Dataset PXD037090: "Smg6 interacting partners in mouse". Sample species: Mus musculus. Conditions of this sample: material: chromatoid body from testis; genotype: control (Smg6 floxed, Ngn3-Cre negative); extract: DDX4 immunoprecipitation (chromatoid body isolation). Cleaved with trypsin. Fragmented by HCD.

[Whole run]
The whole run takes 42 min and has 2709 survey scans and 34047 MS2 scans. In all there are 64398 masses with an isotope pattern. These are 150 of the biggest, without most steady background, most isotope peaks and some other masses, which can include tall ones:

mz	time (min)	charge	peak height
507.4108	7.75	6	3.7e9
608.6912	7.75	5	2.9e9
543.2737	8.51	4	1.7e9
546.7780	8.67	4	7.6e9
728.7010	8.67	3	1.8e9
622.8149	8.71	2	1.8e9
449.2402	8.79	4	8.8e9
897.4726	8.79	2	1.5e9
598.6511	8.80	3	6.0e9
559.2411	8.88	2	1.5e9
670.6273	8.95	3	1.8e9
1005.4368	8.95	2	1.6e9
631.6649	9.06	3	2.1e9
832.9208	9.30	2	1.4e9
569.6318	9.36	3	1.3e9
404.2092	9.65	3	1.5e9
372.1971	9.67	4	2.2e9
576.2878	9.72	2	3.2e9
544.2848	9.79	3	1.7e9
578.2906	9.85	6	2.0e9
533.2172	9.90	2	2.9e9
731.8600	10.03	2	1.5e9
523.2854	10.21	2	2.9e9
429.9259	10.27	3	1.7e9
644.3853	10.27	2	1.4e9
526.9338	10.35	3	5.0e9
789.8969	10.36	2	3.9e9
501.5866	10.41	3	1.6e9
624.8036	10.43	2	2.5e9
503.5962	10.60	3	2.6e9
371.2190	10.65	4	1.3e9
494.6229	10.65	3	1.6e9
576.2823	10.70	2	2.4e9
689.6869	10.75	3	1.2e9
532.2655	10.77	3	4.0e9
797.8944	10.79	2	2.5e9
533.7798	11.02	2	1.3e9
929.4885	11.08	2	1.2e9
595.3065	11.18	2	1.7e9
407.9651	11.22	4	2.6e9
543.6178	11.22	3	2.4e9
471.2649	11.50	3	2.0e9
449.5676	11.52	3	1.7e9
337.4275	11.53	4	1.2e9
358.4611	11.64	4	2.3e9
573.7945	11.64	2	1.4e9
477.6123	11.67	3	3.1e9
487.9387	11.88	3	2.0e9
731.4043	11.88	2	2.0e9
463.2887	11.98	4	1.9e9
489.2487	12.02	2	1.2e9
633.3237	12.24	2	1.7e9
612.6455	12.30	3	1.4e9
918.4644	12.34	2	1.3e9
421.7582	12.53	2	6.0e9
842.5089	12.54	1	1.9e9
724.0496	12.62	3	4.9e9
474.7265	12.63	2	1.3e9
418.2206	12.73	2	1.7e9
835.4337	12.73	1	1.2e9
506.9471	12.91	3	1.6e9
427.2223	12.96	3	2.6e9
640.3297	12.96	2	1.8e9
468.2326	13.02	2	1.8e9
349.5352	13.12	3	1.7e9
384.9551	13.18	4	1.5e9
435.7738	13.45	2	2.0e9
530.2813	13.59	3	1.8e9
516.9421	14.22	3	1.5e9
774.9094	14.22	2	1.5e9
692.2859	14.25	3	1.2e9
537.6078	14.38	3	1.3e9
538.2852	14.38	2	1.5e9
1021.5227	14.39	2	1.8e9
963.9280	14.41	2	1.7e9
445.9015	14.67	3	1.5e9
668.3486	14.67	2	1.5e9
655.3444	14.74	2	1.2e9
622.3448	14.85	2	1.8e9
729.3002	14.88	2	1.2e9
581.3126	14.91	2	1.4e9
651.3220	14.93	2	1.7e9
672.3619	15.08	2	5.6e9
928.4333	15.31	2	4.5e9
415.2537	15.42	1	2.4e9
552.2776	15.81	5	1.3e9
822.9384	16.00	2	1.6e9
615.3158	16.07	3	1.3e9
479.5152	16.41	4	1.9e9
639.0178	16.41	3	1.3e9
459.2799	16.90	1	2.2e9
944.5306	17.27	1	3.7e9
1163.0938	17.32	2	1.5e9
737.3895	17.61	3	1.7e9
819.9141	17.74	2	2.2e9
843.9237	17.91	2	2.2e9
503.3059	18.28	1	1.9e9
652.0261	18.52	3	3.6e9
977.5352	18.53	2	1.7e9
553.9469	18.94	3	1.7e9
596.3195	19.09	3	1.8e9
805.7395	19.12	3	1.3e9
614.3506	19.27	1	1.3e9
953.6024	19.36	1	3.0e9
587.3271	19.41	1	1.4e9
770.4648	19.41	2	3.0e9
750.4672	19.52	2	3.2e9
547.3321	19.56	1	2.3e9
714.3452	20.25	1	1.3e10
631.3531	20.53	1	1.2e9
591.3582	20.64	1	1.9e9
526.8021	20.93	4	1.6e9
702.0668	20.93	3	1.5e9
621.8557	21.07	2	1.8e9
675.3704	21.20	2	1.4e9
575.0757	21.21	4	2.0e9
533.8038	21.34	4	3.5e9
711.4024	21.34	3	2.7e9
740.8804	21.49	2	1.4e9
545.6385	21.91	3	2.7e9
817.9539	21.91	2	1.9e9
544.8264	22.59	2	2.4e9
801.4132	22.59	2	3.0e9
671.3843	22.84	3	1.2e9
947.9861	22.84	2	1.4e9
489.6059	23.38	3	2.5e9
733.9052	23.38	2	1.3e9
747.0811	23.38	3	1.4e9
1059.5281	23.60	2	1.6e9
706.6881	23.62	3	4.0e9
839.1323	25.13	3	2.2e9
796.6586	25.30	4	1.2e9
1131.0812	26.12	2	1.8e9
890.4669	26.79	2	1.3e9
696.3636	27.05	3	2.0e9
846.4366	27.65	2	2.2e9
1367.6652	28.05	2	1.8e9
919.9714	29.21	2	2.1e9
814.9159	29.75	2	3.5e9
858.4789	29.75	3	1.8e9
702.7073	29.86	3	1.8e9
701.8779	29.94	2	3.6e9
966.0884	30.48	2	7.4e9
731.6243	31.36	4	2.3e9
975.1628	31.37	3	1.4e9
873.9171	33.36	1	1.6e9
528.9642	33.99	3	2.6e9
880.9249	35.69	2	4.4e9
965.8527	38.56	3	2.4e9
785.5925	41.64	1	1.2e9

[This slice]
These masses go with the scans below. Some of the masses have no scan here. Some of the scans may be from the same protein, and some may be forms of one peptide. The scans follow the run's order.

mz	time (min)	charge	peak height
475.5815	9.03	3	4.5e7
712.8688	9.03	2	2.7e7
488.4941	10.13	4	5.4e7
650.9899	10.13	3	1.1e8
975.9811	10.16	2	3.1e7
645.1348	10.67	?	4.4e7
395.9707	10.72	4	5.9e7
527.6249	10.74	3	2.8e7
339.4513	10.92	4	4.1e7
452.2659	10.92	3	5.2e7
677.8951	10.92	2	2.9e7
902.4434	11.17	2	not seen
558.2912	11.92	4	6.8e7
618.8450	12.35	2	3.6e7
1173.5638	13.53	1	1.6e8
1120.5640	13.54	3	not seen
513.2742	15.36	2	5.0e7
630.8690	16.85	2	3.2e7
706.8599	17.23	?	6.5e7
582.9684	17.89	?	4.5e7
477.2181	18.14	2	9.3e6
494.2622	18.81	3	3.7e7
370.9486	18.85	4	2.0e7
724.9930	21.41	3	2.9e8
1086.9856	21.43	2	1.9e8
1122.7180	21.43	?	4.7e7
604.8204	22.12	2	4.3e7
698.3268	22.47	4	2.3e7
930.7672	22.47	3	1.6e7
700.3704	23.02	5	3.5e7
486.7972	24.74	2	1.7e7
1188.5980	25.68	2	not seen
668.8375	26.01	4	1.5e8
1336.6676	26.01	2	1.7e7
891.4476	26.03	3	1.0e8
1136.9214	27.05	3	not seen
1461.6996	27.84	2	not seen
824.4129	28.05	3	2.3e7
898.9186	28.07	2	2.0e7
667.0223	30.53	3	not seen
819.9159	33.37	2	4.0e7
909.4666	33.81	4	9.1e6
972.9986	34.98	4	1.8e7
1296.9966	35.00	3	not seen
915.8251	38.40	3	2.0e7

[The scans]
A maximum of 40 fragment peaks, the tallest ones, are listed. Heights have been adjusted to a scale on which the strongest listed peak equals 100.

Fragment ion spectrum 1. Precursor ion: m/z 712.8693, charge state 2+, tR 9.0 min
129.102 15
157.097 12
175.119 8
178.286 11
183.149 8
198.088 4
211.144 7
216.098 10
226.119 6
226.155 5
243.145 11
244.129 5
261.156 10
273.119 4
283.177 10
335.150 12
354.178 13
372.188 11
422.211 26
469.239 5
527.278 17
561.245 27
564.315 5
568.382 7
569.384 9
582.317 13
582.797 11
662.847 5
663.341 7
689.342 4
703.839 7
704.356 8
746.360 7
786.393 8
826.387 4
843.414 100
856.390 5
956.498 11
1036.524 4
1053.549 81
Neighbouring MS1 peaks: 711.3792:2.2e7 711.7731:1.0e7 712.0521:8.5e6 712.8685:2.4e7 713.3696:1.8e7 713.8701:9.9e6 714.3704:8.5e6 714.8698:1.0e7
Call: VGSQPLPGKPEC[Carbamidomethyl]R
Probability correct: 99%
From: Cancer-related nucleoside-triphosphatase homolog (Ntpcr, Q9CQA9)
Identified fragments:
m/z 129.10: a(2)
m/z 157.10: b(2)
m/z 175.12: y(1)
m/z 183.15: int. PL-CO
m/z 198.09: int. SQ-H2O
m/z 211.14: int. PL
m/z 216.10: int. SQ
m/z 226.12: b(3)-H2O
m/z 226.16: int. KP
m/z 244.13: b(3)
m/z 273.12: int. GSQ
m/z 283.18: int. PGK
m/z 335.15: y(2)
m/z 354.18: b(4)-H2O
m/z 372.19: b(4)
m/z 422.21: y(7)(2+)
m/z 469.24: b(5)
m/z 527.28: y(9)(2+)
m/z 561.25: y(4)
m/z 564.32: b(6)-H2O
m/z 582.80: y(10)-NH3(2+)
m/z 663.34: y(12)(2+)
m/z 689.34: y(5)
m/z 704.36: prec-NH3(2+)
m/z 746.36: y(6)
m/z 826.39: y(7)-NH3
m/z 843.41: y(7)
m/z 956.50: y(8)
m/z 1036.52: y(9)-NH3
m/z 1053.55: y(9)

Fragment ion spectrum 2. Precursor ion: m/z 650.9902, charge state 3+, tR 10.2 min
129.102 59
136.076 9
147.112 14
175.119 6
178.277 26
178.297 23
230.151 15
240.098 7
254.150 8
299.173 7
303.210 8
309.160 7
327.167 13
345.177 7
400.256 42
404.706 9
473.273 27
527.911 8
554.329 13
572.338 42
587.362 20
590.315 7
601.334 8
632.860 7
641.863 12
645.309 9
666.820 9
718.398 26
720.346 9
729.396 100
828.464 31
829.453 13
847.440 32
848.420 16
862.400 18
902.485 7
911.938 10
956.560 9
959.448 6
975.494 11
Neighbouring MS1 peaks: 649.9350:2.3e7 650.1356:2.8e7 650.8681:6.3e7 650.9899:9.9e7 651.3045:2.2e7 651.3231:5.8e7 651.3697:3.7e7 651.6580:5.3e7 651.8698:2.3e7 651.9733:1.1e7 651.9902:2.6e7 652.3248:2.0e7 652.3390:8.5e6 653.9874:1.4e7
Call: KVMMETQQQEMANVRK
Probability correct: 99%
From: Synaptonemal complex protein 3 (Sycp3, P70281)
Identified fragments:
m/z 129.10: y(1)-H2O
m/z 147.11: y(1)
m/z 303.21: y(2)
m/z 587.36: y(5)
m/z 645.31: prec-NH3(3+)
m/z 718.40: y(6)
m/z 720.35: b(6)
m/z 847.44: y(7)
m/z 862.40: y(14)(2+)
m/z 911.94: y(15)(2+)
m/z 959.45: b(8)-NH3
m/z 975.49: y(8)

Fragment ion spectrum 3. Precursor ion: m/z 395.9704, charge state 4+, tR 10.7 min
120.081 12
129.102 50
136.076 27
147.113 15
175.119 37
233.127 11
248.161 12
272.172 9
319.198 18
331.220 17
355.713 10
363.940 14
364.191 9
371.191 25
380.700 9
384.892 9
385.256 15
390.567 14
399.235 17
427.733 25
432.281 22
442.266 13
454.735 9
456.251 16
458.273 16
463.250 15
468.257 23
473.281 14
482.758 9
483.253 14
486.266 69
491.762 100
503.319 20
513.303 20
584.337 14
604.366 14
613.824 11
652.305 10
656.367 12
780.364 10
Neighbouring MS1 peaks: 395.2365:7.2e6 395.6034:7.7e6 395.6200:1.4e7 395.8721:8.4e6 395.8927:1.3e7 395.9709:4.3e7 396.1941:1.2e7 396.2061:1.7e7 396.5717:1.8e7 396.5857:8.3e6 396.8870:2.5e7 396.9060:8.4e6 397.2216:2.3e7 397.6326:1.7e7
Call: RLESLGALTHGDRR
Probability correct: 99%
From: Protein strawberry notch homolog 2 (Sbno2, Q7TNB8)
Identified fragments:
m/z 175.12: y(1)
m/z 331.22: y(2)
m/z 371.19: y(6)(2+)
m/z 399.24: b(3)
m/z 427.73: y(7)(2+)
m/z 454.74: y(8)-NH3(2+)
m/z 458.27: a(4)
m/z 463.25: y(8)(2+)
m/z 468.26: b(4)-H2O
m/z 482.76: y(9)-H2O(2+)
m/z 483.25: y(9)-NH3(2+)
m/z 486.27: b(4)
m/z 491.76: y(9)(2+)
m/z 656.37: b(6)
Probably co-isolated: KLEAAATALATK (3+, m/z 396.57): y(1) 147.11, y(2) 248.16, y(3) 319.20, y(4) 432.28, b(4) 442.27, y(5) 503.32, b(5) 513.30, b(6) 584.34, y(6) 604.37

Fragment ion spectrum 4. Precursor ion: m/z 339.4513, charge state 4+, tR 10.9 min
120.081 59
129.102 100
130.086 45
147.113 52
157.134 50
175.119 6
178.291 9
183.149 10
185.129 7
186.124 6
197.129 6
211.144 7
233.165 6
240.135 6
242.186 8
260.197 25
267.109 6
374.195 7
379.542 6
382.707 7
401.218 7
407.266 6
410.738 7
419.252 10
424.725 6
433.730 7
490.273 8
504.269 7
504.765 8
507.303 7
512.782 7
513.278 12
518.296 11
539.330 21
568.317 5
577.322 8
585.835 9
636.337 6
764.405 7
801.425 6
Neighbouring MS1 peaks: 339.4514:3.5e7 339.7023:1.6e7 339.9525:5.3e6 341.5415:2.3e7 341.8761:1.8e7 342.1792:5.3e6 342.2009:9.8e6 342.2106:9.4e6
Call: AIKQIHEQFIK
Probability correct: 99%
From: a variant or close relative of Synaptonemal complex protein 3 (Sycp3, P70281)
Identified fragments:
m/z 120.08: F immonium
m/z 129.10: y(1)-H2O
m/z 130.09: y(1)-NH3
m/z 147.11: y(1)
m/z 157.13: a(2)
m/z 185.13: b(2)
m/z 242.19: y(2)-H2O
m/z 260.20: y(2)
m/z 267.11: int. HE
m/z 401.22: y(6)(2+)
m/z 407.27: y(3)
m/z 410.74: b(7)(2+)
m/z 507.30: int. KQIH
m/z 512.78: y(8)-H2O(2+)
m/z 513.28: y(8)-NH3(2+)
m/z 518.30: y(4)-NH3
m/z 577.32: y(9)-NH3(2+)
m/z 585.84: y(9)(2+)
m/z 801.43: y(6)

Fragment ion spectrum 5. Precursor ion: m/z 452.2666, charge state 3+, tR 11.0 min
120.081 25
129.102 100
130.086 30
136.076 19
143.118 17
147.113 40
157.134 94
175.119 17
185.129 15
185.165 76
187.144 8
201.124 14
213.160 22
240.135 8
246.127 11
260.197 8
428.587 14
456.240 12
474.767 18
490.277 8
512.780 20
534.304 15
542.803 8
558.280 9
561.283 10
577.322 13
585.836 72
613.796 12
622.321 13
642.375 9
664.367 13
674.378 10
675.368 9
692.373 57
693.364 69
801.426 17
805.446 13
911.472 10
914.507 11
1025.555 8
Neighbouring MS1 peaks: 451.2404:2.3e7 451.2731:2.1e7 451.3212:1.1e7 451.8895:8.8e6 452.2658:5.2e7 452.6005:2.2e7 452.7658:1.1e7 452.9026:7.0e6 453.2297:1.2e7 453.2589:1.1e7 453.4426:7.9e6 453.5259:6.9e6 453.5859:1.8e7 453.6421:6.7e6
Same neutral mass as scan 4, at another charge and at about the same time. Shared peaks include scan 4's b(2), y(1), y(2), y(6) and y(9)(2+).
Call: AIKQIHEQFIK
Probability correct: 99%
From: a variant or close relative of Synaptonemal complex protein 3 (Sycp3, P70281)
Identified fragments:
m/z 120.08: F immonium
m/z 129.10: y(1)-H2O
m/z 130.09: y(1)-NH3
m/z 147.11: y(1)
m/z 157.13: a(2)
m/z 185.13: b(2)
m/z 260.20: y(2)
m/z 428.59: y(10)(3+)
m/z 474.77: b(8)(2+)
m/z 512.78: y(8)-H2O(2+)
m/z 577.32: y(9)-NH3(2+)
m/z 585.84: y(9)(2+)
m/z 642.38: y(10)(2+)
m/z 664.37: y(5)
m/z 801.43: y(6)
m/z 914.51: y(7)

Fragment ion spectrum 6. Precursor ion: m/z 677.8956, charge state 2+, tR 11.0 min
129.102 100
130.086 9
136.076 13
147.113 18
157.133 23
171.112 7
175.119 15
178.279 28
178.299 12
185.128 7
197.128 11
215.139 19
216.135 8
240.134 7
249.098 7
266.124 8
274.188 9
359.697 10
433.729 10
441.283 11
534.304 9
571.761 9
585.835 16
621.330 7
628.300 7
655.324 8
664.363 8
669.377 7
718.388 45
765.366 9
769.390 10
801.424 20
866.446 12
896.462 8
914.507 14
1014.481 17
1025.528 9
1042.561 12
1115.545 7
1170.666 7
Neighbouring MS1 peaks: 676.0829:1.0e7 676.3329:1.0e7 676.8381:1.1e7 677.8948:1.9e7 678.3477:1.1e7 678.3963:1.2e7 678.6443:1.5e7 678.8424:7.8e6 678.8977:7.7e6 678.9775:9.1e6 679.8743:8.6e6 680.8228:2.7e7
The same neutral mass as scan 4, in a different charge state and at about the same time. Shared peaks include that scan's b(2), y(1), y(6) and y(9)(2+).
Call: AIKQIHEQFIK
Probability correct: 99%
From: a variant or close relative of Synaptonemal complex protein 3 (Sycp3, P70281)
Identified fragments:
m/z 129.10: y(1)-H2O
m/z 130.09: y(1)-NH3
m/z 147.11: y(1)
m/z 157.13: a(2)
m/z 185.13: b(2)
m/z 441.28: b(4)
m/z 585.84: y(9)(2+)
m/z 664.36: y(5)
m/z 669.38: prec-NH3(2+)
m/z 801.42: y(6)
m/z 914.51: y(7)
m/z 1042.56: y(8)
m/z 1170.67: y(9)

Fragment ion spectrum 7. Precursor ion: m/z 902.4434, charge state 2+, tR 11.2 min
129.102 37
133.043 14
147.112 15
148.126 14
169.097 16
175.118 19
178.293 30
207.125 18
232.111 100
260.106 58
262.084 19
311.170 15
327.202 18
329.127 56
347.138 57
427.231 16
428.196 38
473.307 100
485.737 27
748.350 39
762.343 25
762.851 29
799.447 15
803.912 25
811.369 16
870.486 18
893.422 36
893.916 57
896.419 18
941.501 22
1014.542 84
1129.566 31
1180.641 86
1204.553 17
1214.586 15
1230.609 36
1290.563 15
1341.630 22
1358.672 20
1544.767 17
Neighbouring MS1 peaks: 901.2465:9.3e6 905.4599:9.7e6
Call: C[Carbamidomethyl]VSVQTDPTDEVPTKK
Probability correct: 99%
From: Protein SON (Son, Q9QX47)
Identified fragments:
m/z 129.10: y(1)-H2O
m/z 133.04: a(1)
m/z 147.11: y(1)
m/z 232.11: a(2)
m/z 260.11: b(2)
m/z 327.20: int. PTK
m/z 329.13: b(3)-H2O
m/z 347.14: b(3)
m/z 428.20: b(4)-H2O
m/z 473.31: y(4)
m/z 893.42: prec-H2O(2+)
m/z 893.92: prec-NH3(2+)
m/z 1014.54: y(9)
m/z 1129.57: y(10)
m/z 1230.61: y(11)
m/z 1341.63: y(12)-NH3
m/z 1358.67: y(12)
m/z 1544.77: y(14)

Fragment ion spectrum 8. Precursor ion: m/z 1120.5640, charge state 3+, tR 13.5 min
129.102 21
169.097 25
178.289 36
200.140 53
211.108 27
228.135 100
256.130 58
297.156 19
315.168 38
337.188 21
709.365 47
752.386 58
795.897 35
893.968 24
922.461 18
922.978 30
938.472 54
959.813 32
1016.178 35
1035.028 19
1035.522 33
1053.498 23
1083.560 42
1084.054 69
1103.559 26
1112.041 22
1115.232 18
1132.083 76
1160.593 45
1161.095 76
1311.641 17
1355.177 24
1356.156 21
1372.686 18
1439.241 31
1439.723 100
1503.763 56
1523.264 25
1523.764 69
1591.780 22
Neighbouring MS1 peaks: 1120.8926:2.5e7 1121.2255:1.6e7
Call: NLSPAPASSSQGPPPQGPVSPGPAKDASAPGGPPER
Probability correct: 90%
From: Endoplasmic reticulum junction formation protein lunapark (Lnpk, Q7TQ95)
Identified fragments:
m/z 169.10: int. PA
m/z 200.14: a(2)
m/z 211.11: b(2)-NH3
m/z 228.14: b(2)
m/z 256.13: int. SPA
m/z 297.16: b(3)-H2O
m/z 315.17: b(3)
m/z 337.19: int. PAPA
m/z 709.37: y(7)
m/z 752.39: y(16)(2+)
m/z 795.90: y(17)(2+)
m/z 893.97: y(19)(2+)
m/z 938.47: y(10)
m/z 1035.03: y(22)(2+)
m/z 1035.52: y(22)(2+)+i
m/z 1053.50: y(11)
m/z 1083.56: y(23)(2+)
m/z 1084.05: y(23)(2+)+i
m/z 1132.08: y(24)(2+)
m/z 1160.59: y(25)(2+)
m/z 1161.10: y(25)(2+)+i
m/z 1311.64: y(28)(2+)
m/z 1355.18: y(29)(2+)
m/z 1503.76: y(16)
m/z 1523.26: y(33)(2+)
m/z 1523.76: y(33)(2+)+i

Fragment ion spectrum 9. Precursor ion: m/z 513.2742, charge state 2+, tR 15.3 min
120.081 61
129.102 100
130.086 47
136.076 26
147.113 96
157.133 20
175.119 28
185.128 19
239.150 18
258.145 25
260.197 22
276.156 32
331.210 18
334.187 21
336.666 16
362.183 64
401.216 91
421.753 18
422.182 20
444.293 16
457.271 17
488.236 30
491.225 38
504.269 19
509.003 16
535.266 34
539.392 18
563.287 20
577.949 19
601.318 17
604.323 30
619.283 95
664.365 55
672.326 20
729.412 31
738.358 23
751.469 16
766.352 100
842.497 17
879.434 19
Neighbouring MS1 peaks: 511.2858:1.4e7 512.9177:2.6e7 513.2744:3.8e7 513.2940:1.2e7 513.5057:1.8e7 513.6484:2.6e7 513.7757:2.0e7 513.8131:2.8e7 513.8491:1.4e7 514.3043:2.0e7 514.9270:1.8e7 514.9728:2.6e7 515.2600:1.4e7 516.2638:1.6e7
Relative to scan 4, the neutral mass is about 329.24 Da lighter. Shared peaks include scan 4's y(1), y(2) and y(6)(2+).
Call: [Gln->pyro-Glu]-QIHEQFIK
Probability correct: 99%
From: Synaptonemal complex protein 3 (Sycp3, P70281)
Identified fragments:
m/z 120.08: F immonium
m/z 129.10: y(1)-H2O
m/z 130.09: y(1)-NH3
m/z 147.11: y(1)
m/z 260.20: y(2)
m/z 334.19: a(3)
m/z 362.18: b(3)
m/z 401.22: y(6)(2+)
m/z 491.23: b(4)
m/z 504.27: prec-H2O(2+)
m/z 619.28: b(5)
m/z 664.37: y(5)
m/z 738.36: a(6)
m/z 766.35: b(6)
m/z 879.43: b(7)

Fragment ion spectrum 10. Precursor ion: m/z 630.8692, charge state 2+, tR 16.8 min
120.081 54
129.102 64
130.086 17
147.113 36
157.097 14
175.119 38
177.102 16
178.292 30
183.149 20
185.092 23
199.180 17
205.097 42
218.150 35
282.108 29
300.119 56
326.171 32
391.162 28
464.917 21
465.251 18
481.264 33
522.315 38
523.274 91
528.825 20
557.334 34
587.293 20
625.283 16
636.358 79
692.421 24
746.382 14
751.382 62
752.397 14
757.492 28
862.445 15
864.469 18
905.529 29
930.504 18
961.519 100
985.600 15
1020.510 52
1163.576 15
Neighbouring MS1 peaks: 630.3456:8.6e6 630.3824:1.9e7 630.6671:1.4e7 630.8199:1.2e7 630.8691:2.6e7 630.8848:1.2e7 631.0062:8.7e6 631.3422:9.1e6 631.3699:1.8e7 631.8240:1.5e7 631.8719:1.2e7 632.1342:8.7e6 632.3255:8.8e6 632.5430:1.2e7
Call: FGADINKALLAK
Probability correct: 99%
From: Synaptonemal complex protein 3 (Sycp3, P70281)
Identified fragments:
m/z 120.08: F immonium
m/z 129.10: y(1)-H2O
m/z 130.09: y(1)-NH3
m/z 147.11: y(1)
m/z 177.10: a(2)
m/z 205.10: b(2)
m/z 218.15: y(2)
m/z 391.16: b(4)
m/z 528.83: y(10)(2+)
m/z 557.33: y(11)(2+)
m/z 746.38: b(7)
m/z 757.49: y(7)
m/z 930.50: b(9)
m/z 985.60: y(9)

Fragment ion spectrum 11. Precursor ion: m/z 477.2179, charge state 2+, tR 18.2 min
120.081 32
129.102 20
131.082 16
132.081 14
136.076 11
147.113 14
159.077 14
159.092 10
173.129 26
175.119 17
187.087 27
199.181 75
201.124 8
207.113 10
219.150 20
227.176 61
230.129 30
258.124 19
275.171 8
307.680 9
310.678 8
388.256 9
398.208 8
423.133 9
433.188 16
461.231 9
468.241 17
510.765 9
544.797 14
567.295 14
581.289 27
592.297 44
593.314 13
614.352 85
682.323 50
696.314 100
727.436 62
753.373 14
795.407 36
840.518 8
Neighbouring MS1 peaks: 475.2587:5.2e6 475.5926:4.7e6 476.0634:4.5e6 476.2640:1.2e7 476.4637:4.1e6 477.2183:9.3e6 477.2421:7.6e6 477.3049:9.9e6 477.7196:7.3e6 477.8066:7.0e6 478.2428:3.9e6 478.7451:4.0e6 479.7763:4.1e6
Call: AWDC[Carbamidomethyl]FVR
Probability correct: 95%
From: Serine/threonine-protein kinase ATR (Atr, Q9JKK8)
Identified fragments:
m/z 120.08: F immonium
m/z 159.09: W immonium
m/z 175.12: y(1)
m/z 230.13: a(2)
m/z 258.12: b(2)
m/z 423.13: int. DC[Carbamidomethyl]F
m/z 433.19: y(6)-NH3(2+)
m/z 581.29: y(4)
m/z 696.31: y(5)

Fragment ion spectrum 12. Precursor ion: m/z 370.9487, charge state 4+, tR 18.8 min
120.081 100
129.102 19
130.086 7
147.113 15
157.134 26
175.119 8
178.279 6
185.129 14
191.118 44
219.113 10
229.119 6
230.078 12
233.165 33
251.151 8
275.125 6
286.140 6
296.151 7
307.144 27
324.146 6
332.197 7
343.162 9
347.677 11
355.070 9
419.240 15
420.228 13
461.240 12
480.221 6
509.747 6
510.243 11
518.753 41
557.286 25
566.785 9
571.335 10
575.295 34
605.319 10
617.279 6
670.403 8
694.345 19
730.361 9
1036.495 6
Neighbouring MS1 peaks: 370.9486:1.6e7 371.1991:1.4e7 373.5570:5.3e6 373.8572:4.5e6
Call: LAFIDNLHHLC[Carbamidomethyl]K
Probability correct: 99%
From: Serine/threonine-protein kinase ATR (Atr, Q9JKK8)
Identified fragments:
m/z 120.08: F immonium
m/z 129.10: y(1)-H2O
m/z 130.09: y(1)-NH3
m/z 147.11: y(1)
m/z 157.13: a(2)
m/z 185.13: b(2)
m/z 191.12: int. AF-CO
m/z 219.11: int. AF
m/z 229.12: int. ID
m/z 230.08: int. DN
m/z 251.15: int. LH
m/z 275.13: int. HH
m/z 307.14: y(2)
m/z 332.20: b(3)
m/z 343.16: int. IDN
m/z 347.68: y(5)(2+)
m/z 420.23: y(3)
m/z 461.24: y(7)(2+)
m/z 480.22: int. DNLH
m/z 509.75: y(8)-H2O(2+)
m/z 510.24: y(8)-NH3(2+)
m/z 518.75: y(8)(2+)
m/z 557.29: y(4)
m/z 566.79: y(9)-NH3(2+)
m/z 575.30: y(9)(2+)
m/z 694.35: y(5)
m/z 1036.50: y(8)

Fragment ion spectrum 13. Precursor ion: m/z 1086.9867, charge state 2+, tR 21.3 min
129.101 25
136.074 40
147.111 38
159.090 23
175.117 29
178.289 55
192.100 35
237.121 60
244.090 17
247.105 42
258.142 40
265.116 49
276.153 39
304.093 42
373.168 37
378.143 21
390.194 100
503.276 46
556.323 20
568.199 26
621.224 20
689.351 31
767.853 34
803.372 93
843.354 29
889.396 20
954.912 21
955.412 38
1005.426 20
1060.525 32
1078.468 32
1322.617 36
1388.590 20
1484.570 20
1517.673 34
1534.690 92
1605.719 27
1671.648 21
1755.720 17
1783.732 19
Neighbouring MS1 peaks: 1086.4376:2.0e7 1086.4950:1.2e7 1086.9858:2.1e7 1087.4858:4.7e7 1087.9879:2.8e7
Call: YTMGDAPDFDRSQWLNEK
Probability correct: 99%
From: Glutathione S-transferase Mu 1 (Gstm1, P10649)
Identified fragments:
m/z 129.10: y(1)-H2O
m/z 136.07: Y immonium
m/z 147.11: y(1)
m/z 159.09: W immonium
m/z 237.12: a(2)
m/z 244.09: int. NE
m/z 247.11: b(2)-H2O
m/z 258.14: y(2)-H2O
m/z 265.12: b(2)
m/z 276.15: y(2)
m/z 304.09: int. MGD
m/z 373.17: y(3)-NH3
m/z 378.14: b(3)-H2O
m/z 390.19: y(3)
m/z 503.28: y(4)
m/z 568.20: b(5)
m/z 621.22: b(6)-H2O
m/z 689.35: y(5)
m/z 767.85: y(12)(2+)
m/z 803.37: y(13)(2+)
m/z 889.40: y(15)(2+)
m/z 954.91: y(16)(2+)
m/z 955.41: y(16)(2+)+i
m/z 1005.43: b(17)-NH3(2+)
m/z 1060.53: y(8)
m/z 1078.47: prec-NH3(2+)
m/z 1322.62: y(10)
m/z 1484.57: b(13)
m/z 1517.67: y(12)-NH3
m/z 1534.69: y(12)
m/z 1605.72: y(13)
m/z 1783.73: b(15)

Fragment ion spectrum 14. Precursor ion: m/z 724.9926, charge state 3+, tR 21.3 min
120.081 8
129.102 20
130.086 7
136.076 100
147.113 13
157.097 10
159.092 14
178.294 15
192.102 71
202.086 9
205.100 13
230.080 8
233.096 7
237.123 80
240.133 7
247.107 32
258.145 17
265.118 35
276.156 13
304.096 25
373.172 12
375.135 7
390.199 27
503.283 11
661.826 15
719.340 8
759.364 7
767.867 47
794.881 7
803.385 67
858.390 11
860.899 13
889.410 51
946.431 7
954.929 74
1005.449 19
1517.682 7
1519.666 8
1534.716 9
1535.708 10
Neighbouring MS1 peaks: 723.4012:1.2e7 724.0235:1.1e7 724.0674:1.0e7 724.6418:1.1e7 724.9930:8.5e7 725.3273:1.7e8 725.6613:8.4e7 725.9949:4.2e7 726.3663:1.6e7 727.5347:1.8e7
The same neutral mass as scan 13, in a different charge state and at about the same time. The peaks in common include that scan's y(2), y(3), y(4), y(12), y(12)(2+), y(13)(2+), y(15)(2+) and y(16)(2+).
Call: YTMGDAPDFDRSQWLNEK
Probability correct: 99%
From: Glutathione S-transferase Mu 1 (Gstm1, P10649)
Identified fragments:
m/z 120.08: F immonium
m/z 129.10: y(1)-H2O
m/z 130.09: y(1)-NH3
m/z 136.08: Y immonium
m/z 147.11: y(1)
m/z 159.09: W immonium
m/z 205.10: int. TM-CO
m/z 233.10: int. TM
m/z 237.12: a(2)
m/z 247.11: b(2)-H2O
m/z 258.15: y(2)-H2O
m/z 265.12: b(2)
m/z 276.16: y(2)
m/z 304.10: int. MGD
m/z 373.17: y(3)-NH3
m/z 375.14: int. MGDA
m/z 390.20: y(3)
m/z 503.28: y(4)
m/z 661.83: y(10)(2+)
m/z 719.34: y(11)(2+)
m/z 767.87: y(12)(2+)
m/z 803.39: y(13)(2+)
m/z 860.90: y(14)(2+)
m/z 889.41: y(15)(2+)
m/z 954.93: y(16)(2+)
m/z 1005.45: y(17)(2+)
m/z 1534.72: y(12)
m/z 1535.71: y(12)+i

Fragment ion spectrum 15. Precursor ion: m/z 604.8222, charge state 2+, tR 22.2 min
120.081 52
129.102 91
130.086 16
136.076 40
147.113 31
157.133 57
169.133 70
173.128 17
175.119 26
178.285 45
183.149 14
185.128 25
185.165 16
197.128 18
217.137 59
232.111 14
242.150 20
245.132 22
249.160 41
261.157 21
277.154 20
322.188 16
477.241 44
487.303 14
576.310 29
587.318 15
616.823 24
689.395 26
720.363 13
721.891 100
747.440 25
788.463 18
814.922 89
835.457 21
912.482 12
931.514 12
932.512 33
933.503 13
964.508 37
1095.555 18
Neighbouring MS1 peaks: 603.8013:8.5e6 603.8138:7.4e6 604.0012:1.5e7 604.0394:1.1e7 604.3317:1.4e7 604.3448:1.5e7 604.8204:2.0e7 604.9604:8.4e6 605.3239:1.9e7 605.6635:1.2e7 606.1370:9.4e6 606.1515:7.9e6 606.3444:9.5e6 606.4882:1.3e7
Call: LMEFNSLINK
Probability correct: 99%
From: Serine/threonine-protein kinase ATR (Atr, Q9JKK8)
Identified fragments:
m/z 120.08: F immonium
m/z 129.10: y(1)-H2O
m/z 130.09: y(1)-NH3
m/z 147.11: y(1)
m/z 217.14: a(2)
m/z 245.13: b(2)
m/z 261.16: y(2)
m/z 835.46: y(7)
m/z 964.51: y(8)
m/z 1095.56: y(9)

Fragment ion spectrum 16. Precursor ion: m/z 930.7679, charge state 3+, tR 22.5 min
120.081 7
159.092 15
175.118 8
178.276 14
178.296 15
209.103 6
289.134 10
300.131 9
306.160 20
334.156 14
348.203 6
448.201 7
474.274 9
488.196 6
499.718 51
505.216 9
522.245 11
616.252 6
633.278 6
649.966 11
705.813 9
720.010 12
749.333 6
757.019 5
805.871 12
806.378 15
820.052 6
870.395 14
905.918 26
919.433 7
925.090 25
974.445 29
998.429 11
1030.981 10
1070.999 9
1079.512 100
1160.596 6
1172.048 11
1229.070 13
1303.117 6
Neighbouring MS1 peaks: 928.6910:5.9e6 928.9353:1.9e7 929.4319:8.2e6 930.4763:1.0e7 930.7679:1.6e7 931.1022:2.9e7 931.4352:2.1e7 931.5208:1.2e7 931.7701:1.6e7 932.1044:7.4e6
Call: WFNGQPIHAELSPVTDFREAC[Carbamidomethyl]C[Carbamidomethyl]R
Probability correct: 99%
From: Splicing factor U2AF 35 kDa subunit (U2af1, Q9D883)
Identified fragments:
m/z 120.08: F immonium
m/z 159.09: W immonium
m/z 175.12: y(1)
m/z 209.10: int. HA
m/z 300.13: int. NGQ
m/z 306.16: a(2)
m/z 334.16: b(2)
m/z 348.20: int. PIH
m/z 448.20: b(3)
m/z 488.20: b(4)-NH3
m/z 499.72: y(7)(2+)
m/z 505.22: b(4)
m/z 616.25: b(5)-NH3
m/z 633.28: b(5)
m/z 705.81: y(11)(2+)
m/z 749.33: y(12)(2+)
m/z 805.87: y(13)(2+)
m/z 806.38: y(13)(2+)+i
m/z 870.40: y(14)(2+)
m/z 905.92: y(15)(2+)
m/z 925.09: prec-NH3(3+)
m/z 974.45: y(16)(2+)
m/z 998.43: y(7)
m/z 1030.98: y(17)(2+)
m/z 1071.00: y(18)-NH3(2+)
m/z 1079.51: y(18)(2+)
m/z 1172.05: y(20)(2+)
m/z 1229.07: y(21)(2+)

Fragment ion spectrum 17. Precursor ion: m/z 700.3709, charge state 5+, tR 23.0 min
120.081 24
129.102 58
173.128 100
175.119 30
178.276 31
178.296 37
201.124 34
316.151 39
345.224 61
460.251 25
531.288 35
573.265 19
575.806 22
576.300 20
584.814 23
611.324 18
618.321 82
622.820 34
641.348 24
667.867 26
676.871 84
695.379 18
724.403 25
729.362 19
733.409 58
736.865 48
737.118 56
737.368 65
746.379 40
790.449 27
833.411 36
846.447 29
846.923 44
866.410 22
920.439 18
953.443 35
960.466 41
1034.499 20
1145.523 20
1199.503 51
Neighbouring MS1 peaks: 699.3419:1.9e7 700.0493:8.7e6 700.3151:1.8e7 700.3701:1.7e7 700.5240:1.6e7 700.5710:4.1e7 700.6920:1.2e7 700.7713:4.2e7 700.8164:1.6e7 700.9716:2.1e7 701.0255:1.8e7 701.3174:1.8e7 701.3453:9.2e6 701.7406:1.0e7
Call: LHNK[Methyl]PTFSQTIALLNIYRNPQNSSQSADGLR
Probability correct: 75%
From: Splicing factor U2AF 35 kDa subunit (U2af1, Q9D883), if the peptide is right
Identified fragments:
m/z 120.08: F immonium
m/z 175.12: y(1)
m/z 345.22: y(3)
m/z 460.25: y(4)
m/z 531.29: y(5)
m/z 573.27: y(11)-NH3(2+)
m/z 575.81: b(10)-H2O(2+)
m/z 576.30: b(10)-NH3(2+)
m/z 584.81: b(10)(2+)
m/z 618.32: y(6)
m/z 641.35: b(11)(2+)
m/z 667.87: b(12)-H2O(2+)
m/z 676.87: b(12)(2+)
m/z 724.40: b(13)-H2O(2+)
m/z 733.41: b(13)(2+)
m/z 746.38: y(7)
m/z 833.41: y(8)
m/z 920.44: y(9)
m/z 960.47: y(17)(2+)
m/z 1145.52: y(11)-NH3

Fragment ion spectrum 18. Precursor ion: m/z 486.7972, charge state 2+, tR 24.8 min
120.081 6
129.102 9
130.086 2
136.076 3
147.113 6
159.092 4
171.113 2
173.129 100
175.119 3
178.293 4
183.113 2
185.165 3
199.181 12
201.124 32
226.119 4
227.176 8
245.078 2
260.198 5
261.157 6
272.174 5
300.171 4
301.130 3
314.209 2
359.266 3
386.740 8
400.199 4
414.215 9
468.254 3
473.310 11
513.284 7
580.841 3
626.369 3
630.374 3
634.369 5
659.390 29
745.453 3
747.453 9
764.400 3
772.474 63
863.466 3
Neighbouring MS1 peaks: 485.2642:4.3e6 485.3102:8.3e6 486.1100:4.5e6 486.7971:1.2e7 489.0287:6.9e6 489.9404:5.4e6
Call: SILWNVLK
Probability correct: 99%
From: Serine/threonine-protein kinase ATR (Atr, Q9JKK8)
Identified fragments:
m/z 129.10: y(1)-H2O
m/z 130.09: y(1)-NH3
m/z 147.11: y(1)
m/z 159.09: W immonium
m/z 173.13: a(2)
m/z 183.11: b(2)-H2O
m/z 199.18: int. IL-CO
m/z 201.12: b(2)
m/z 227.18: int. IL
m/z 260.20: y(2)
m/z 272.17: int. LW-CO
m/z 300.17: int. LW
m/z 301.13: int. WN
m/z 314.21: b(3)
m/z 359.27: y(3)
m/z 386.74: y(6)(2+)
m/z 400.20: int. WNV
m/z 414.22: int. LWN
m/z 473.31: y(4)
m/z 513.28: int. LWNV
m/z 659.39: y(5)
m/z 772.47: y(6)

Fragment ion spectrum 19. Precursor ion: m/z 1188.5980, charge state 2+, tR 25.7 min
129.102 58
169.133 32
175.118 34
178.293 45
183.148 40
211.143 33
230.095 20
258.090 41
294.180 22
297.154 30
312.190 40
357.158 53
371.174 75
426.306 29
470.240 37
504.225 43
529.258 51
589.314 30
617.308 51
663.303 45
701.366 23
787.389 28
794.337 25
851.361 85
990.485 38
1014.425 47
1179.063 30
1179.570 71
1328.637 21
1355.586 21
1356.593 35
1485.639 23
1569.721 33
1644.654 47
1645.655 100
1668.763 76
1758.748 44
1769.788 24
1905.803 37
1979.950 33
Call: QAPVPITPENFEETVQYGTVR at M+1
Probability correct: 70%
From: Dynein axonemal heavy chain 2 (Dnah2, P0C6F1), if the peptide is right
Identified fragments:
m/z 175.12: y(1)
m/z 297.15: b(3)
m/z 990.49: y(17)(2+)
m/z 1179.06: prec-H2O(2+)
m/z 1179.57: prec-NH3(2+)
m/z 1328.64: y(11)
m/z 1668.76: y(14)
m/z 1979.95: y(17)

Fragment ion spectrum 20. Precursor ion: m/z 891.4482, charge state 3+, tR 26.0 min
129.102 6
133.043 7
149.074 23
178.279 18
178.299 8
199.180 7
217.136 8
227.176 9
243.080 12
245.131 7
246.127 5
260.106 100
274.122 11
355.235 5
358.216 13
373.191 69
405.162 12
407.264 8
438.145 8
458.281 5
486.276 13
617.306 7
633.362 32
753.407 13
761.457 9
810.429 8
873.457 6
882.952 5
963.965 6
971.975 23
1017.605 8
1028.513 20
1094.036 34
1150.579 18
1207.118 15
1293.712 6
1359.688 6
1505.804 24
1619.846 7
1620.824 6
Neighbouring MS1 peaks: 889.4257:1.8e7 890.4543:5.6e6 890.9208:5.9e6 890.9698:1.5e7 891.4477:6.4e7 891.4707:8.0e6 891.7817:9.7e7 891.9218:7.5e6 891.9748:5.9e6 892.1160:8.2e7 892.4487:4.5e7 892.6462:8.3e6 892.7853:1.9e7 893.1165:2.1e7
Call: MQLIMLC[Carbamidomethyl]YNPDFEKQKPEFLK
Probability correct: 99%
From: Glutathione S-transferase Mu 1 (Gstm1, P10649)
Identified fragments:
m/z 129.10: y(1)-H2O
m/z 133.04: C(cam) immonium
m/z 199.18: int. LI-CO
m/z 217.14: int. IM-CO
m/z 227.18: int. LI
m/z 243.08: b(2)-NH3
m/z 245.13: int. IM
m/z 246.13: int. LC[Carbamidomethyl]-CO
m/z 260.11: b(2)
m/z 274.12: int. LC[Carbamidomethyl]
m/z 355.24: int. QLI
m/z 358.22: int. LIM
m/z 373.19: b(3)
m/z 405.16: int. MLC[Carbamidomethyl]
m/z 407.26: y(3)
m/z 438.15: int. C[Carbamidomethyl]YN
m/z 458.28: a(4)
m/z 486.28: b(4)
m/z 633.36: y(5)
m/z 753.41: y(12)(2+)
m/z 761.46: y(6)
m/z 810.43: y(13)(2+)
m/z 882.95: y(14)-H2O(2+)
m/z 971.98: y(15)(2+)
m/z 1017.61: y(8)
m/z 1028.51: y(16)(2+)
m/z 1094.04: y(17)(2+)
m/z 1150.58: y(18)(2+)
m/z 1207.12: y(19)(2+)
m/z 1293.71: y(10)
m/z 1505.80: y(12)
m/z 1619.85: y(13)

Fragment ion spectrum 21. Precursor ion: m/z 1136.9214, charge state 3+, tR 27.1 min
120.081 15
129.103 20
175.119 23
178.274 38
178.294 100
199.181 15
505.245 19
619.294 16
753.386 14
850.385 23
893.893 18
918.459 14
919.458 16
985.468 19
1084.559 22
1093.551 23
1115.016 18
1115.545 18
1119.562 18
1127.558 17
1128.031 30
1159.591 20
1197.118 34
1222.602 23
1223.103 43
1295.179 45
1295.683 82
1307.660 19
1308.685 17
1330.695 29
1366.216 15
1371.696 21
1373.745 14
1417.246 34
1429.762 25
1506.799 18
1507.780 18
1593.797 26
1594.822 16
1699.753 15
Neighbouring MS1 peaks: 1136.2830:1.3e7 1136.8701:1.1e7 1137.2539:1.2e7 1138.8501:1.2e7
Call: ILDSFTAAPVPMSTAALKSPEPVVTMSVEYQK at M+1
Probability correct: 90%
From: Protein SON (Son, Q9QX47)
Identified fragments:
m/z 120.08: F immonium
m/z 129.10: y(1)-H2O
m/z 199.18: a(2)
m/z 753.39: y(6)
m/z 985.47: y(8)
m/z 1084.56: y(9)
m/z 1197.12: y(22)(2+)
m/z 1295.18: y(24)(2+)
m/z 1295.68: y(24)(2+)+i
m/z 1330.70: b(13)
m/z 1366.22: y(26)(2+)
m/z 1593.80: y(14)

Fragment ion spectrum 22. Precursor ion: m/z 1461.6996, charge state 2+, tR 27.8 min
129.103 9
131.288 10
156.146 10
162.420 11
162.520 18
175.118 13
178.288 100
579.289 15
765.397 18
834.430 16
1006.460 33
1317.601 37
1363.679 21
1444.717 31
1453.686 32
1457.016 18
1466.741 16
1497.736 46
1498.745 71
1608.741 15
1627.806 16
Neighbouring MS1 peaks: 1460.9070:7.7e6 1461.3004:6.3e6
Call: unidentified

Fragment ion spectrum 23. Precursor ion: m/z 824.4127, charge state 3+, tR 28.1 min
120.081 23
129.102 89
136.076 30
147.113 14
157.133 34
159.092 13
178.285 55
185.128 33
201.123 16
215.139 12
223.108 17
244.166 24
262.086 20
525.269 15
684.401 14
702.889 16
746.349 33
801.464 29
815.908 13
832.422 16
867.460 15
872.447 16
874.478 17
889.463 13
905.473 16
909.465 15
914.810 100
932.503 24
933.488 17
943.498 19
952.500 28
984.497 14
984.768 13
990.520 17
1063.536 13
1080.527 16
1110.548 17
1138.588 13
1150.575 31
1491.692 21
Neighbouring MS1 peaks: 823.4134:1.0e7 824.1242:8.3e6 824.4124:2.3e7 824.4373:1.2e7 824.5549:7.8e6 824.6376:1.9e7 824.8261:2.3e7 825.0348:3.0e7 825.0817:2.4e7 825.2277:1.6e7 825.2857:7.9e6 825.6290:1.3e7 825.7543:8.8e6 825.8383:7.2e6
Call: YKDVTLFLPEWEDGHFYLAK
Probability correct: 60%
From: Serine/threonine-protein kinase ATR (Atr, Q9JKK8), if the peptide is right
Identified fragments:
m/z 120.08: F immonium
m/z 129.10: y(1)-H2O
m/z 136.08: Y immonium
m/z 147.11: y(1)
m/z 159.09: W immonium
m/z 201.12: y(2)-NH3
m/z 746.35: y(12)(2+)
m/z 867.46: b(7)
m/z 1491.69: y(12)

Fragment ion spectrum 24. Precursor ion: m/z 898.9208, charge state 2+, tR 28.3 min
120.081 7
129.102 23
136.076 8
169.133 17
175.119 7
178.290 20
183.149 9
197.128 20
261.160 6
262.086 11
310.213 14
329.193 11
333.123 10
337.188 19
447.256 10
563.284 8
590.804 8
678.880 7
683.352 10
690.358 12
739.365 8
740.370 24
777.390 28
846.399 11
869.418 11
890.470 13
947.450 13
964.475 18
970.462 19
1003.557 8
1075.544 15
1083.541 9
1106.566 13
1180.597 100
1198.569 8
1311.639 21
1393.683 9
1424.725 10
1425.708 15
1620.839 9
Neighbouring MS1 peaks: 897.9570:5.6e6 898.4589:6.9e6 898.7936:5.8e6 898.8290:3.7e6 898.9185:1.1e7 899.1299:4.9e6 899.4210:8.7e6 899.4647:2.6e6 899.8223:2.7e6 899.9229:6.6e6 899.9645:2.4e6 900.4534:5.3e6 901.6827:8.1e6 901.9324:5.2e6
Call: unidentified

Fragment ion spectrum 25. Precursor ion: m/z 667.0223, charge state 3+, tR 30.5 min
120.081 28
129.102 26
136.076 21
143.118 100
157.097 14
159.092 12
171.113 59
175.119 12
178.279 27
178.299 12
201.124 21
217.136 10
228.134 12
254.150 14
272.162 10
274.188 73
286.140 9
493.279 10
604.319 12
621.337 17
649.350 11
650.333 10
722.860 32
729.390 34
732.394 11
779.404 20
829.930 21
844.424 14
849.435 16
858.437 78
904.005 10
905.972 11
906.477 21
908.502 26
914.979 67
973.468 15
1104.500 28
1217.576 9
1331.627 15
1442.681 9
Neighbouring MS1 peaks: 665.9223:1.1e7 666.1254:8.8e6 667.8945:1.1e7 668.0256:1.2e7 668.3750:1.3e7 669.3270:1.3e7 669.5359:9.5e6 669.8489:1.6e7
Call: AVLGTLLNLMEDPDKDVR
Probability correct: 99%
From: Serine/threonine-protein kinase ATR (Atr, Q9JKK8)
Identified fragments:
m/z 143.12: a(2)
m/z 171.11: b(2)
m/z 175.12: y(1)
m/z 228.13: int. LN
m/z 254.15: int. LGT-H2O
m/z 272.16: int. LGT
m/z 274.19: y(2)
m/z 722.86: y(12)(2+)
m/z 729.39: y(6)
m/z 779.40: y(13)(2+)
m/z 829.93: y(14)(2+)
m/z 844.42: y(7)
m/z 849.44: y(15)-H2O(2+)
m/z 858.44: y(15)(2+)
m/z 905.97: y(16)-H2O(2+)
m/z 906.48: y(16)-H2O(2+)+i
m/z 914.98: y(16)(2+)
m/z 973.47: y(8)
m/z 1104.50: y(9)
m/z 1217.58: y(10)
m/z 1331.63: y(11)

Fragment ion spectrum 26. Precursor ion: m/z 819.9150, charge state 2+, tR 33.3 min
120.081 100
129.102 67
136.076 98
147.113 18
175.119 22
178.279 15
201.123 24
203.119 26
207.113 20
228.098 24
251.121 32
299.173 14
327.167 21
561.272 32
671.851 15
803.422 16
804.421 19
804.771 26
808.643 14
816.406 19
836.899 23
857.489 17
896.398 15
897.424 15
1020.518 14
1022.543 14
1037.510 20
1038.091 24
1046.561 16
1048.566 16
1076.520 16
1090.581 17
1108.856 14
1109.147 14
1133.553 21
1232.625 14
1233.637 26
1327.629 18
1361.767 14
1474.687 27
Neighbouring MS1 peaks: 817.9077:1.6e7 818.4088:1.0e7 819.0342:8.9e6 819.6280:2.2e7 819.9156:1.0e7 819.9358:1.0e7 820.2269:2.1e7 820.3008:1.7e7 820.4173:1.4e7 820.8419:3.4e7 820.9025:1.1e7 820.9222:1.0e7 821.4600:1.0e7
Call: no reliable match

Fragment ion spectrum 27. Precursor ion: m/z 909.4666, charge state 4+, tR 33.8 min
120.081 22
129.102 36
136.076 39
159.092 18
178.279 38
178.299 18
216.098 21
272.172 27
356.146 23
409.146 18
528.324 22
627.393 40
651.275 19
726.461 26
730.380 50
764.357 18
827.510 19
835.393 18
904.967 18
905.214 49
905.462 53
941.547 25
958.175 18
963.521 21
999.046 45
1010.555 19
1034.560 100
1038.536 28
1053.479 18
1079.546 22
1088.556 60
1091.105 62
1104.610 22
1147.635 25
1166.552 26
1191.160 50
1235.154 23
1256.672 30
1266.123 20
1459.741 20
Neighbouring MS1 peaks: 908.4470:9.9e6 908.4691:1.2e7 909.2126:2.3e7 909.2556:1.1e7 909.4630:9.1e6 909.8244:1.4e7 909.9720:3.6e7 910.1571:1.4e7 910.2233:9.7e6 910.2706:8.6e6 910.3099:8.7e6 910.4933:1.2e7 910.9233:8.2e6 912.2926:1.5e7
Call: [Acetyl]-GDHGLELASMIPALRELASATPEEYNTVVQKPR
Probability correct: 90%
From: a variant or close relative of Serine/threonine-protein kinase ATR (Atr, Q9JKK8)
Identified fragments:
m/z 136.08: Y immonium
m/z 216.10: int. NT
m/z 272.17: y(2)
m/z 356.15: int. PEE
m/z 409.15: b(4)
m/z 528.32: y(4)
m/z 627.39: y(5)
m/z 651.28: b(6)
m/z 726.46: y(6)
m/z 730.38: y(12)(2+)
m/z 764.36: b(7)
m/z 827.51: y(7)
m/z 835.39: b(8)
m/z 904.97: prec-H2O(4+)
m/z 905.21: prec-NH3(4+)
m/z 905.46: prec-NH3(4+)+i
m/z 941.55: y(8)
m/z 1079.55: b(21)-H2O(2+)
m/z 1088.56: b(21)(2+)
m/z 1104.61: y(9)
m/z 1166.55: b(11)
m/z 1235.15: y(22)(2+)
m/z 1266.12: b(24)(2+)
m/z 1459.74: y(12)

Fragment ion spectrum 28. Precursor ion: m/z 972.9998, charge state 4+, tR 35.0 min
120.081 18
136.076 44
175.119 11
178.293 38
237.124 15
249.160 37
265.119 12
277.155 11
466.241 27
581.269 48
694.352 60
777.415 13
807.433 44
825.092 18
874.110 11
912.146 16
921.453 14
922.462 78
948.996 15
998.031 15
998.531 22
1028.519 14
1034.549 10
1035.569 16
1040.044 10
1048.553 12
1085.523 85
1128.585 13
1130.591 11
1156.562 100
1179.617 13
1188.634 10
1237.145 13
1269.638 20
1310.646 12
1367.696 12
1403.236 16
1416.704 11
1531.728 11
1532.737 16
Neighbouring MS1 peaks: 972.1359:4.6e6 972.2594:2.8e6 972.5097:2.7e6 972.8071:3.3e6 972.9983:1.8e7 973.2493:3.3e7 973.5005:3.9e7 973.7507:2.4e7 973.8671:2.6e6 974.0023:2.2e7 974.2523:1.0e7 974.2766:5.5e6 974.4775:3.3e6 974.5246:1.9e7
Call: LYSEFLGKRPWFAGDKVTYVDFLAYDILDQYR
Probability correct: 90%
From: Glutathione S-transferase Mu 1 (Gstm1, P10649) (or a close relative)
Identified fragments:
m/z 120.08: F immonium
m/z 136.08: Y immonium
m/z 175.12: y(1)
m/z 237.12: int. TY-CO
m/z 249.16: a(2)
m/z 265.12: int. TY
m/z 277.16: b(2)
m/z 466.24: y(3)
m/z 581.27: y(4)
m/z 694.35: y(5)
m/z 807.43: y(6)
m/z 825.09: b(21)(3+)
m/z 874.11: b(22)(3+)
m/z 922.46: y(7)
m/z 998.03: b(17)(2+)
m/z 998.53: b(17)(2+)+i
m/z 1040.04: b(18)-NH3(2+)
m/z 1048.55: b(18)(2+)
m/z 1085.52: y(8)
m/z 1156.56: y(9)
m/z 1179.62: b(20)(2+)
m/z 1237.15: b(21)(2+)
m/z 1269.64: y(10)
m/z 1310.65: b(22)(2+)
m/z 1416.70: y(11)
m/z 1531.73: y(12)
m/z 1532.74: y(12)+i

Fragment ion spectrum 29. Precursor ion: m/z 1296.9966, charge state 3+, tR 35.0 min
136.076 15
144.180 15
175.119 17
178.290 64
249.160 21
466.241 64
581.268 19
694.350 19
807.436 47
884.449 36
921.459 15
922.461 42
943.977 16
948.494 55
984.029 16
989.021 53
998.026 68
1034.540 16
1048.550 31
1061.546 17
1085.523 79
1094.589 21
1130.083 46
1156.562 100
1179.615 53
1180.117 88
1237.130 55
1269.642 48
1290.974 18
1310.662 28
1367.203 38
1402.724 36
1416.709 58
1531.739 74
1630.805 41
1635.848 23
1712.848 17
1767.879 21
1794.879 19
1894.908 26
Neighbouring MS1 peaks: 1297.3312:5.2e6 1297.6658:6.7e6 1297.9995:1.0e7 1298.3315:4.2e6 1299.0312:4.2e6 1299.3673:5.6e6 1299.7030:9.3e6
Same neutral mass as scan 28, at another charge and at about the same time. Shared peaks include that scan's y(5), y(6), y(7), y(8), y(9), y(10), y(11) and y(12).
Call: LYSEFLGKRPWFAGDKVTYVDFLAYDILDQYR
Probability correct: 99%
From: Glutathione S-transferase Mu 1 (Gstm1, P10649) (or a close relative)
Identified fragments:
m/z 136.08: Y immonium
m/z 175.12: y(1)
m/z 249.16: a(2)
m/z 466.24: y(3)
m/z 581.27: y(4)
m/z 694.35: y(5)
m/z 807.44: y(6)
m/z 884.45: b(15)(2+)
m/z 922.46: y(7)
m/z 948.49: b(16)(2+)
m/z 989.02: b(17)-H2O(2+)
m/z 998.03: b(17)(2+)
m/z 1048.55: b(18)(2+)
m/z 1061.55: y(17)(2+)
m/z 1085.52: y(8)
m/z 1094.59: b(9)
m/z 1130.08: b(19)(2+)
m/z 1156.56: y(9)
m/z 1179.62: b(20)(2+)
m/z 1180.12: b(20)(2+)+i
m/z 1237.13: b(21)(2+)
m/z 1269.64: y(10)
m/z 1290.97: prec-H2O(3+)
m/z 1310.66: b(22)(2+)
m/z 1367.20: b(23)(2+)
m/z 1402.72: b(24)(2+)
m/z 1416.71: y(11)
m/z 1531.74: y(12)
m/z 1630.81: y(13)
m/z 1767.88: b(15)
m/z 1894.91: y(15)

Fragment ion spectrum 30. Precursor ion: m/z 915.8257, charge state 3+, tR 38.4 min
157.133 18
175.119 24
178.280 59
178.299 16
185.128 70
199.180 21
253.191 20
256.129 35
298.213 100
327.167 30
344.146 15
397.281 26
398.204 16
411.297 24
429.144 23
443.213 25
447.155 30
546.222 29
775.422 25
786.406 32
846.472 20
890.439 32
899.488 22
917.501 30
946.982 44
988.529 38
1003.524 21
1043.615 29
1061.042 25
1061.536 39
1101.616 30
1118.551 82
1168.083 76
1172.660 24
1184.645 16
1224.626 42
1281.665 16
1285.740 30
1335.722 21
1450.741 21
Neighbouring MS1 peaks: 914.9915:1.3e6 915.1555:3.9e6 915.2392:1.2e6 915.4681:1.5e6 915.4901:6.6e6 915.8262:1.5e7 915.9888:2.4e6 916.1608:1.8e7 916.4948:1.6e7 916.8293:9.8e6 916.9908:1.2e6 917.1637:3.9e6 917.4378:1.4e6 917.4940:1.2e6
Call: IAIIVDDIIDDVDSFLAAAETLKER
Probability correct: 99%
From: Phosphoribosyl pyrophosphate synthase-associated protein 2 (Prpsap2, Q8R574)
Identified fragments:
m/z 157.13: a(2)
m/z 175.12: y(1)
m/z 185.13: b(2)
m/z 298.21: b(3)
m/z 344.15: int. DDI
m/z 397.28: int. AIIV
m/z 411.30: b(4)
m/z 443.21: int. IVDD
m/z 775.42: y(6)
m/z 846.47: y(7)
m/z 890.44: y(16)(2+)
m/z 899.49: y(8)-H2O
m/z 917.50: y(8)
m/z 946.98: y(17)(2+)
m/z 988.53: y(9)
m/z 1003.52: y(18)(2+)
m/z 1061.04: y(19)(2+)
m/z 1061.54: y(19)(2+)+i
m/z 1101.62: y(10)
m/z 1118.55: y(20)(2+)
m/z 1168.08: y(21)(2+)
m/z 1224.63: y(22)(2+)
m/z 1335.72: y(12)
m/z 1450.74: y(13)

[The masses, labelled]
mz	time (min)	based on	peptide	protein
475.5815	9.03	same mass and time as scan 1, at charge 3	VGSQPLPGKPEC[Carbamidomethyl]R	Ntpcr
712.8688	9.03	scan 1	VGSQPLPGKPEC[Carbamidomethyl]R	Ntpcr
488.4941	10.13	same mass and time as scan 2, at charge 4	KVMMETQQQEMANVRK	Sycp3
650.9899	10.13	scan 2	KVMMETQQQEMANVRK	Sycp3
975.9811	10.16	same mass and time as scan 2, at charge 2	KVMMETQQQEMANVRK	Sycp3
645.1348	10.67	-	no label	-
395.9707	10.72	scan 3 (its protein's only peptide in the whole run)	RLESLGALTHGDRR	Sbno2 (rests on one peptide)
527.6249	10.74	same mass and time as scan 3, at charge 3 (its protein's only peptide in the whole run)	RLESLGALTHGDRR	Sbno2 (rests on one peptide)
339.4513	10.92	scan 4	AIKQIHEQFIK	a variant or close relative of Sycp3
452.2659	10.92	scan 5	AIKQIHEQFIK	a variant or close relative of Sycp3
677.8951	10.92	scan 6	AIKQIHEQFIK	a variant or close relative of Sycp3
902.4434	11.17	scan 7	C[Carbamidomethyl]VSVQTDPTDEVPTKK	Son
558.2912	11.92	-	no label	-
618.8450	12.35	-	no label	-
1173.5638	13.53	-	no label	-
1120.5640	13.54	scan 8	NLSPAPASSSQGPPPQGPVSPGPAKDASAPGGPPER	Lnpk
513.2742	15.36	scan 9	[Gln->pyro-Glu]-QIHEQFIK	Sycp3
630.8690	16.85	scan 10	FGADINKALLAK	Sycp3
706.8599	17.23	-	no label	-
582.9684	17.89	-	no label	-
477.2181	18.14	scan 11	AWDC[Carbamidomethyl]FVR	Atr
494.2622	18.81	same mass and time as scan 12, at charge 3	LAFIDNLHHLC[Carbamidomethyl]K	Atr
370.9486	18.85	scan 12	LAFIDNLHHLC[Carbamidomethyl]K	Atr
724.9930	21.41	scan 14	YTMGDAPDFDRSQWLNEK	Gstm1
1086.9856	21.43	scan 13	YTMGDAPDFDRSQWLNEK	Gstm1
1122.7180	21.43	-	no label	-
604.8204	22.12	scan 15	LMEFNSLINK	Atr
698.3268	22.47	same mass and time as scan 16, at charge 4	WFNGQPIHAELSPVTDFREAC[Carbamidomethyl]C[Carbamidomethyl]R	U2af1
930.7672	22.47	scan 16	WFNGQPIHAELSPVTDFREAC[Carbamidomethyl]C[Carbamidomethyl]R	U2af1
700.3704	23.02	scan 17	LHNK[Methyl]PTFSQTIALLNIYRNPQNSSQSADGLR (uncertain)	U2af1, if the peptide is right
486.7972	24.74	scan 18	SILWNVLK	Atr
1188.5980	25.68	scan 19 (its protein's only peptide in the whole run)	QAPVPITPENFEETVQYGTVR at M+1 (uncertain)	Dnah2, if the peptide is right (rests on one peptide)
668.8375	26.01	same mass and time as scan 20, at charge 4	MQLIMLC[Carbamidomethyl]YNPDFEKQKPEFLK	Gstm1
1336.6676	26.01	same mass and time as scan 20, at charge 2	MQLIMLC[Carbamidomethyl]YNPDFEKQKPEFLK	Gstm1
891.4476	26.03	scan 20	MQLIMLC[Carbamidomethyl]YNPDFEKQKPEFLK	Gstm1
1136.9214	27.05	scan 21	ILDSFTAAPVPMSTAALKSPEPVVTMSVEYQK at M+1	Son
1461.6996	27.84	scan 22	no label	-
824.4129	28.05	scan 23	YKDVTLFLPEWEDGHFYLAK (uncertain)	Atr, if the peptide is right
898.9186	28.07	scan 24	no label	-
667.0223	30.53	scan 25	AVLGTLLNLMEDPDKDVR	Atr
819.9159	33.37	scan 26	no label	-
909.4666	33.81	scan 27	[Acetyl]-GDHGLELASMIPALRELASATPEEYNTVVQKPR	a variant or close relative of Atr
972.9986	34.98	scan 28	LYSEFLGKRPWFAGDKVTYVDFLAYDILDQYR	Gstm1 (or a close relative)
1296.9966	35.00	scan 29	LYSEFLGKRPWFAGDKVTYVDFLAYDILDQYR	Gstm1 (or a close relative)
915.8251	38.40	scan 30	IAIIVDDIIDDVDSFLAAAETLKER	Prpsap2

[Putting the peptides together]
- Scans 2, 4, 5, 6, 9 and 10: 4 peptides of Synaptonemal complex protein 3 (Sycp3, P70281) or of its close relatives.
- Scans 7 and 21: 2 peptides of Protein SON (Son, Q9QX47). These scans cover residues 92-107 and 238-269 of its 2444 residues.
- Scans 11, 12, 15, 18, 25 and 27: 6 peptides of Serine/threonine-protein kinase ATR (Atr, Q9JKK8) or of its close relatives. Scan 23 may belong here too.
- Scans 13, 14, 20, 28 and 29: 3 peptides of Glutathione S-transferase Mu 1 (Gstm1, P10649). These scans cover residues 33-50, 109-129 and 137-168 of its 218 residues. 1 of the peptides could also come from a close relative.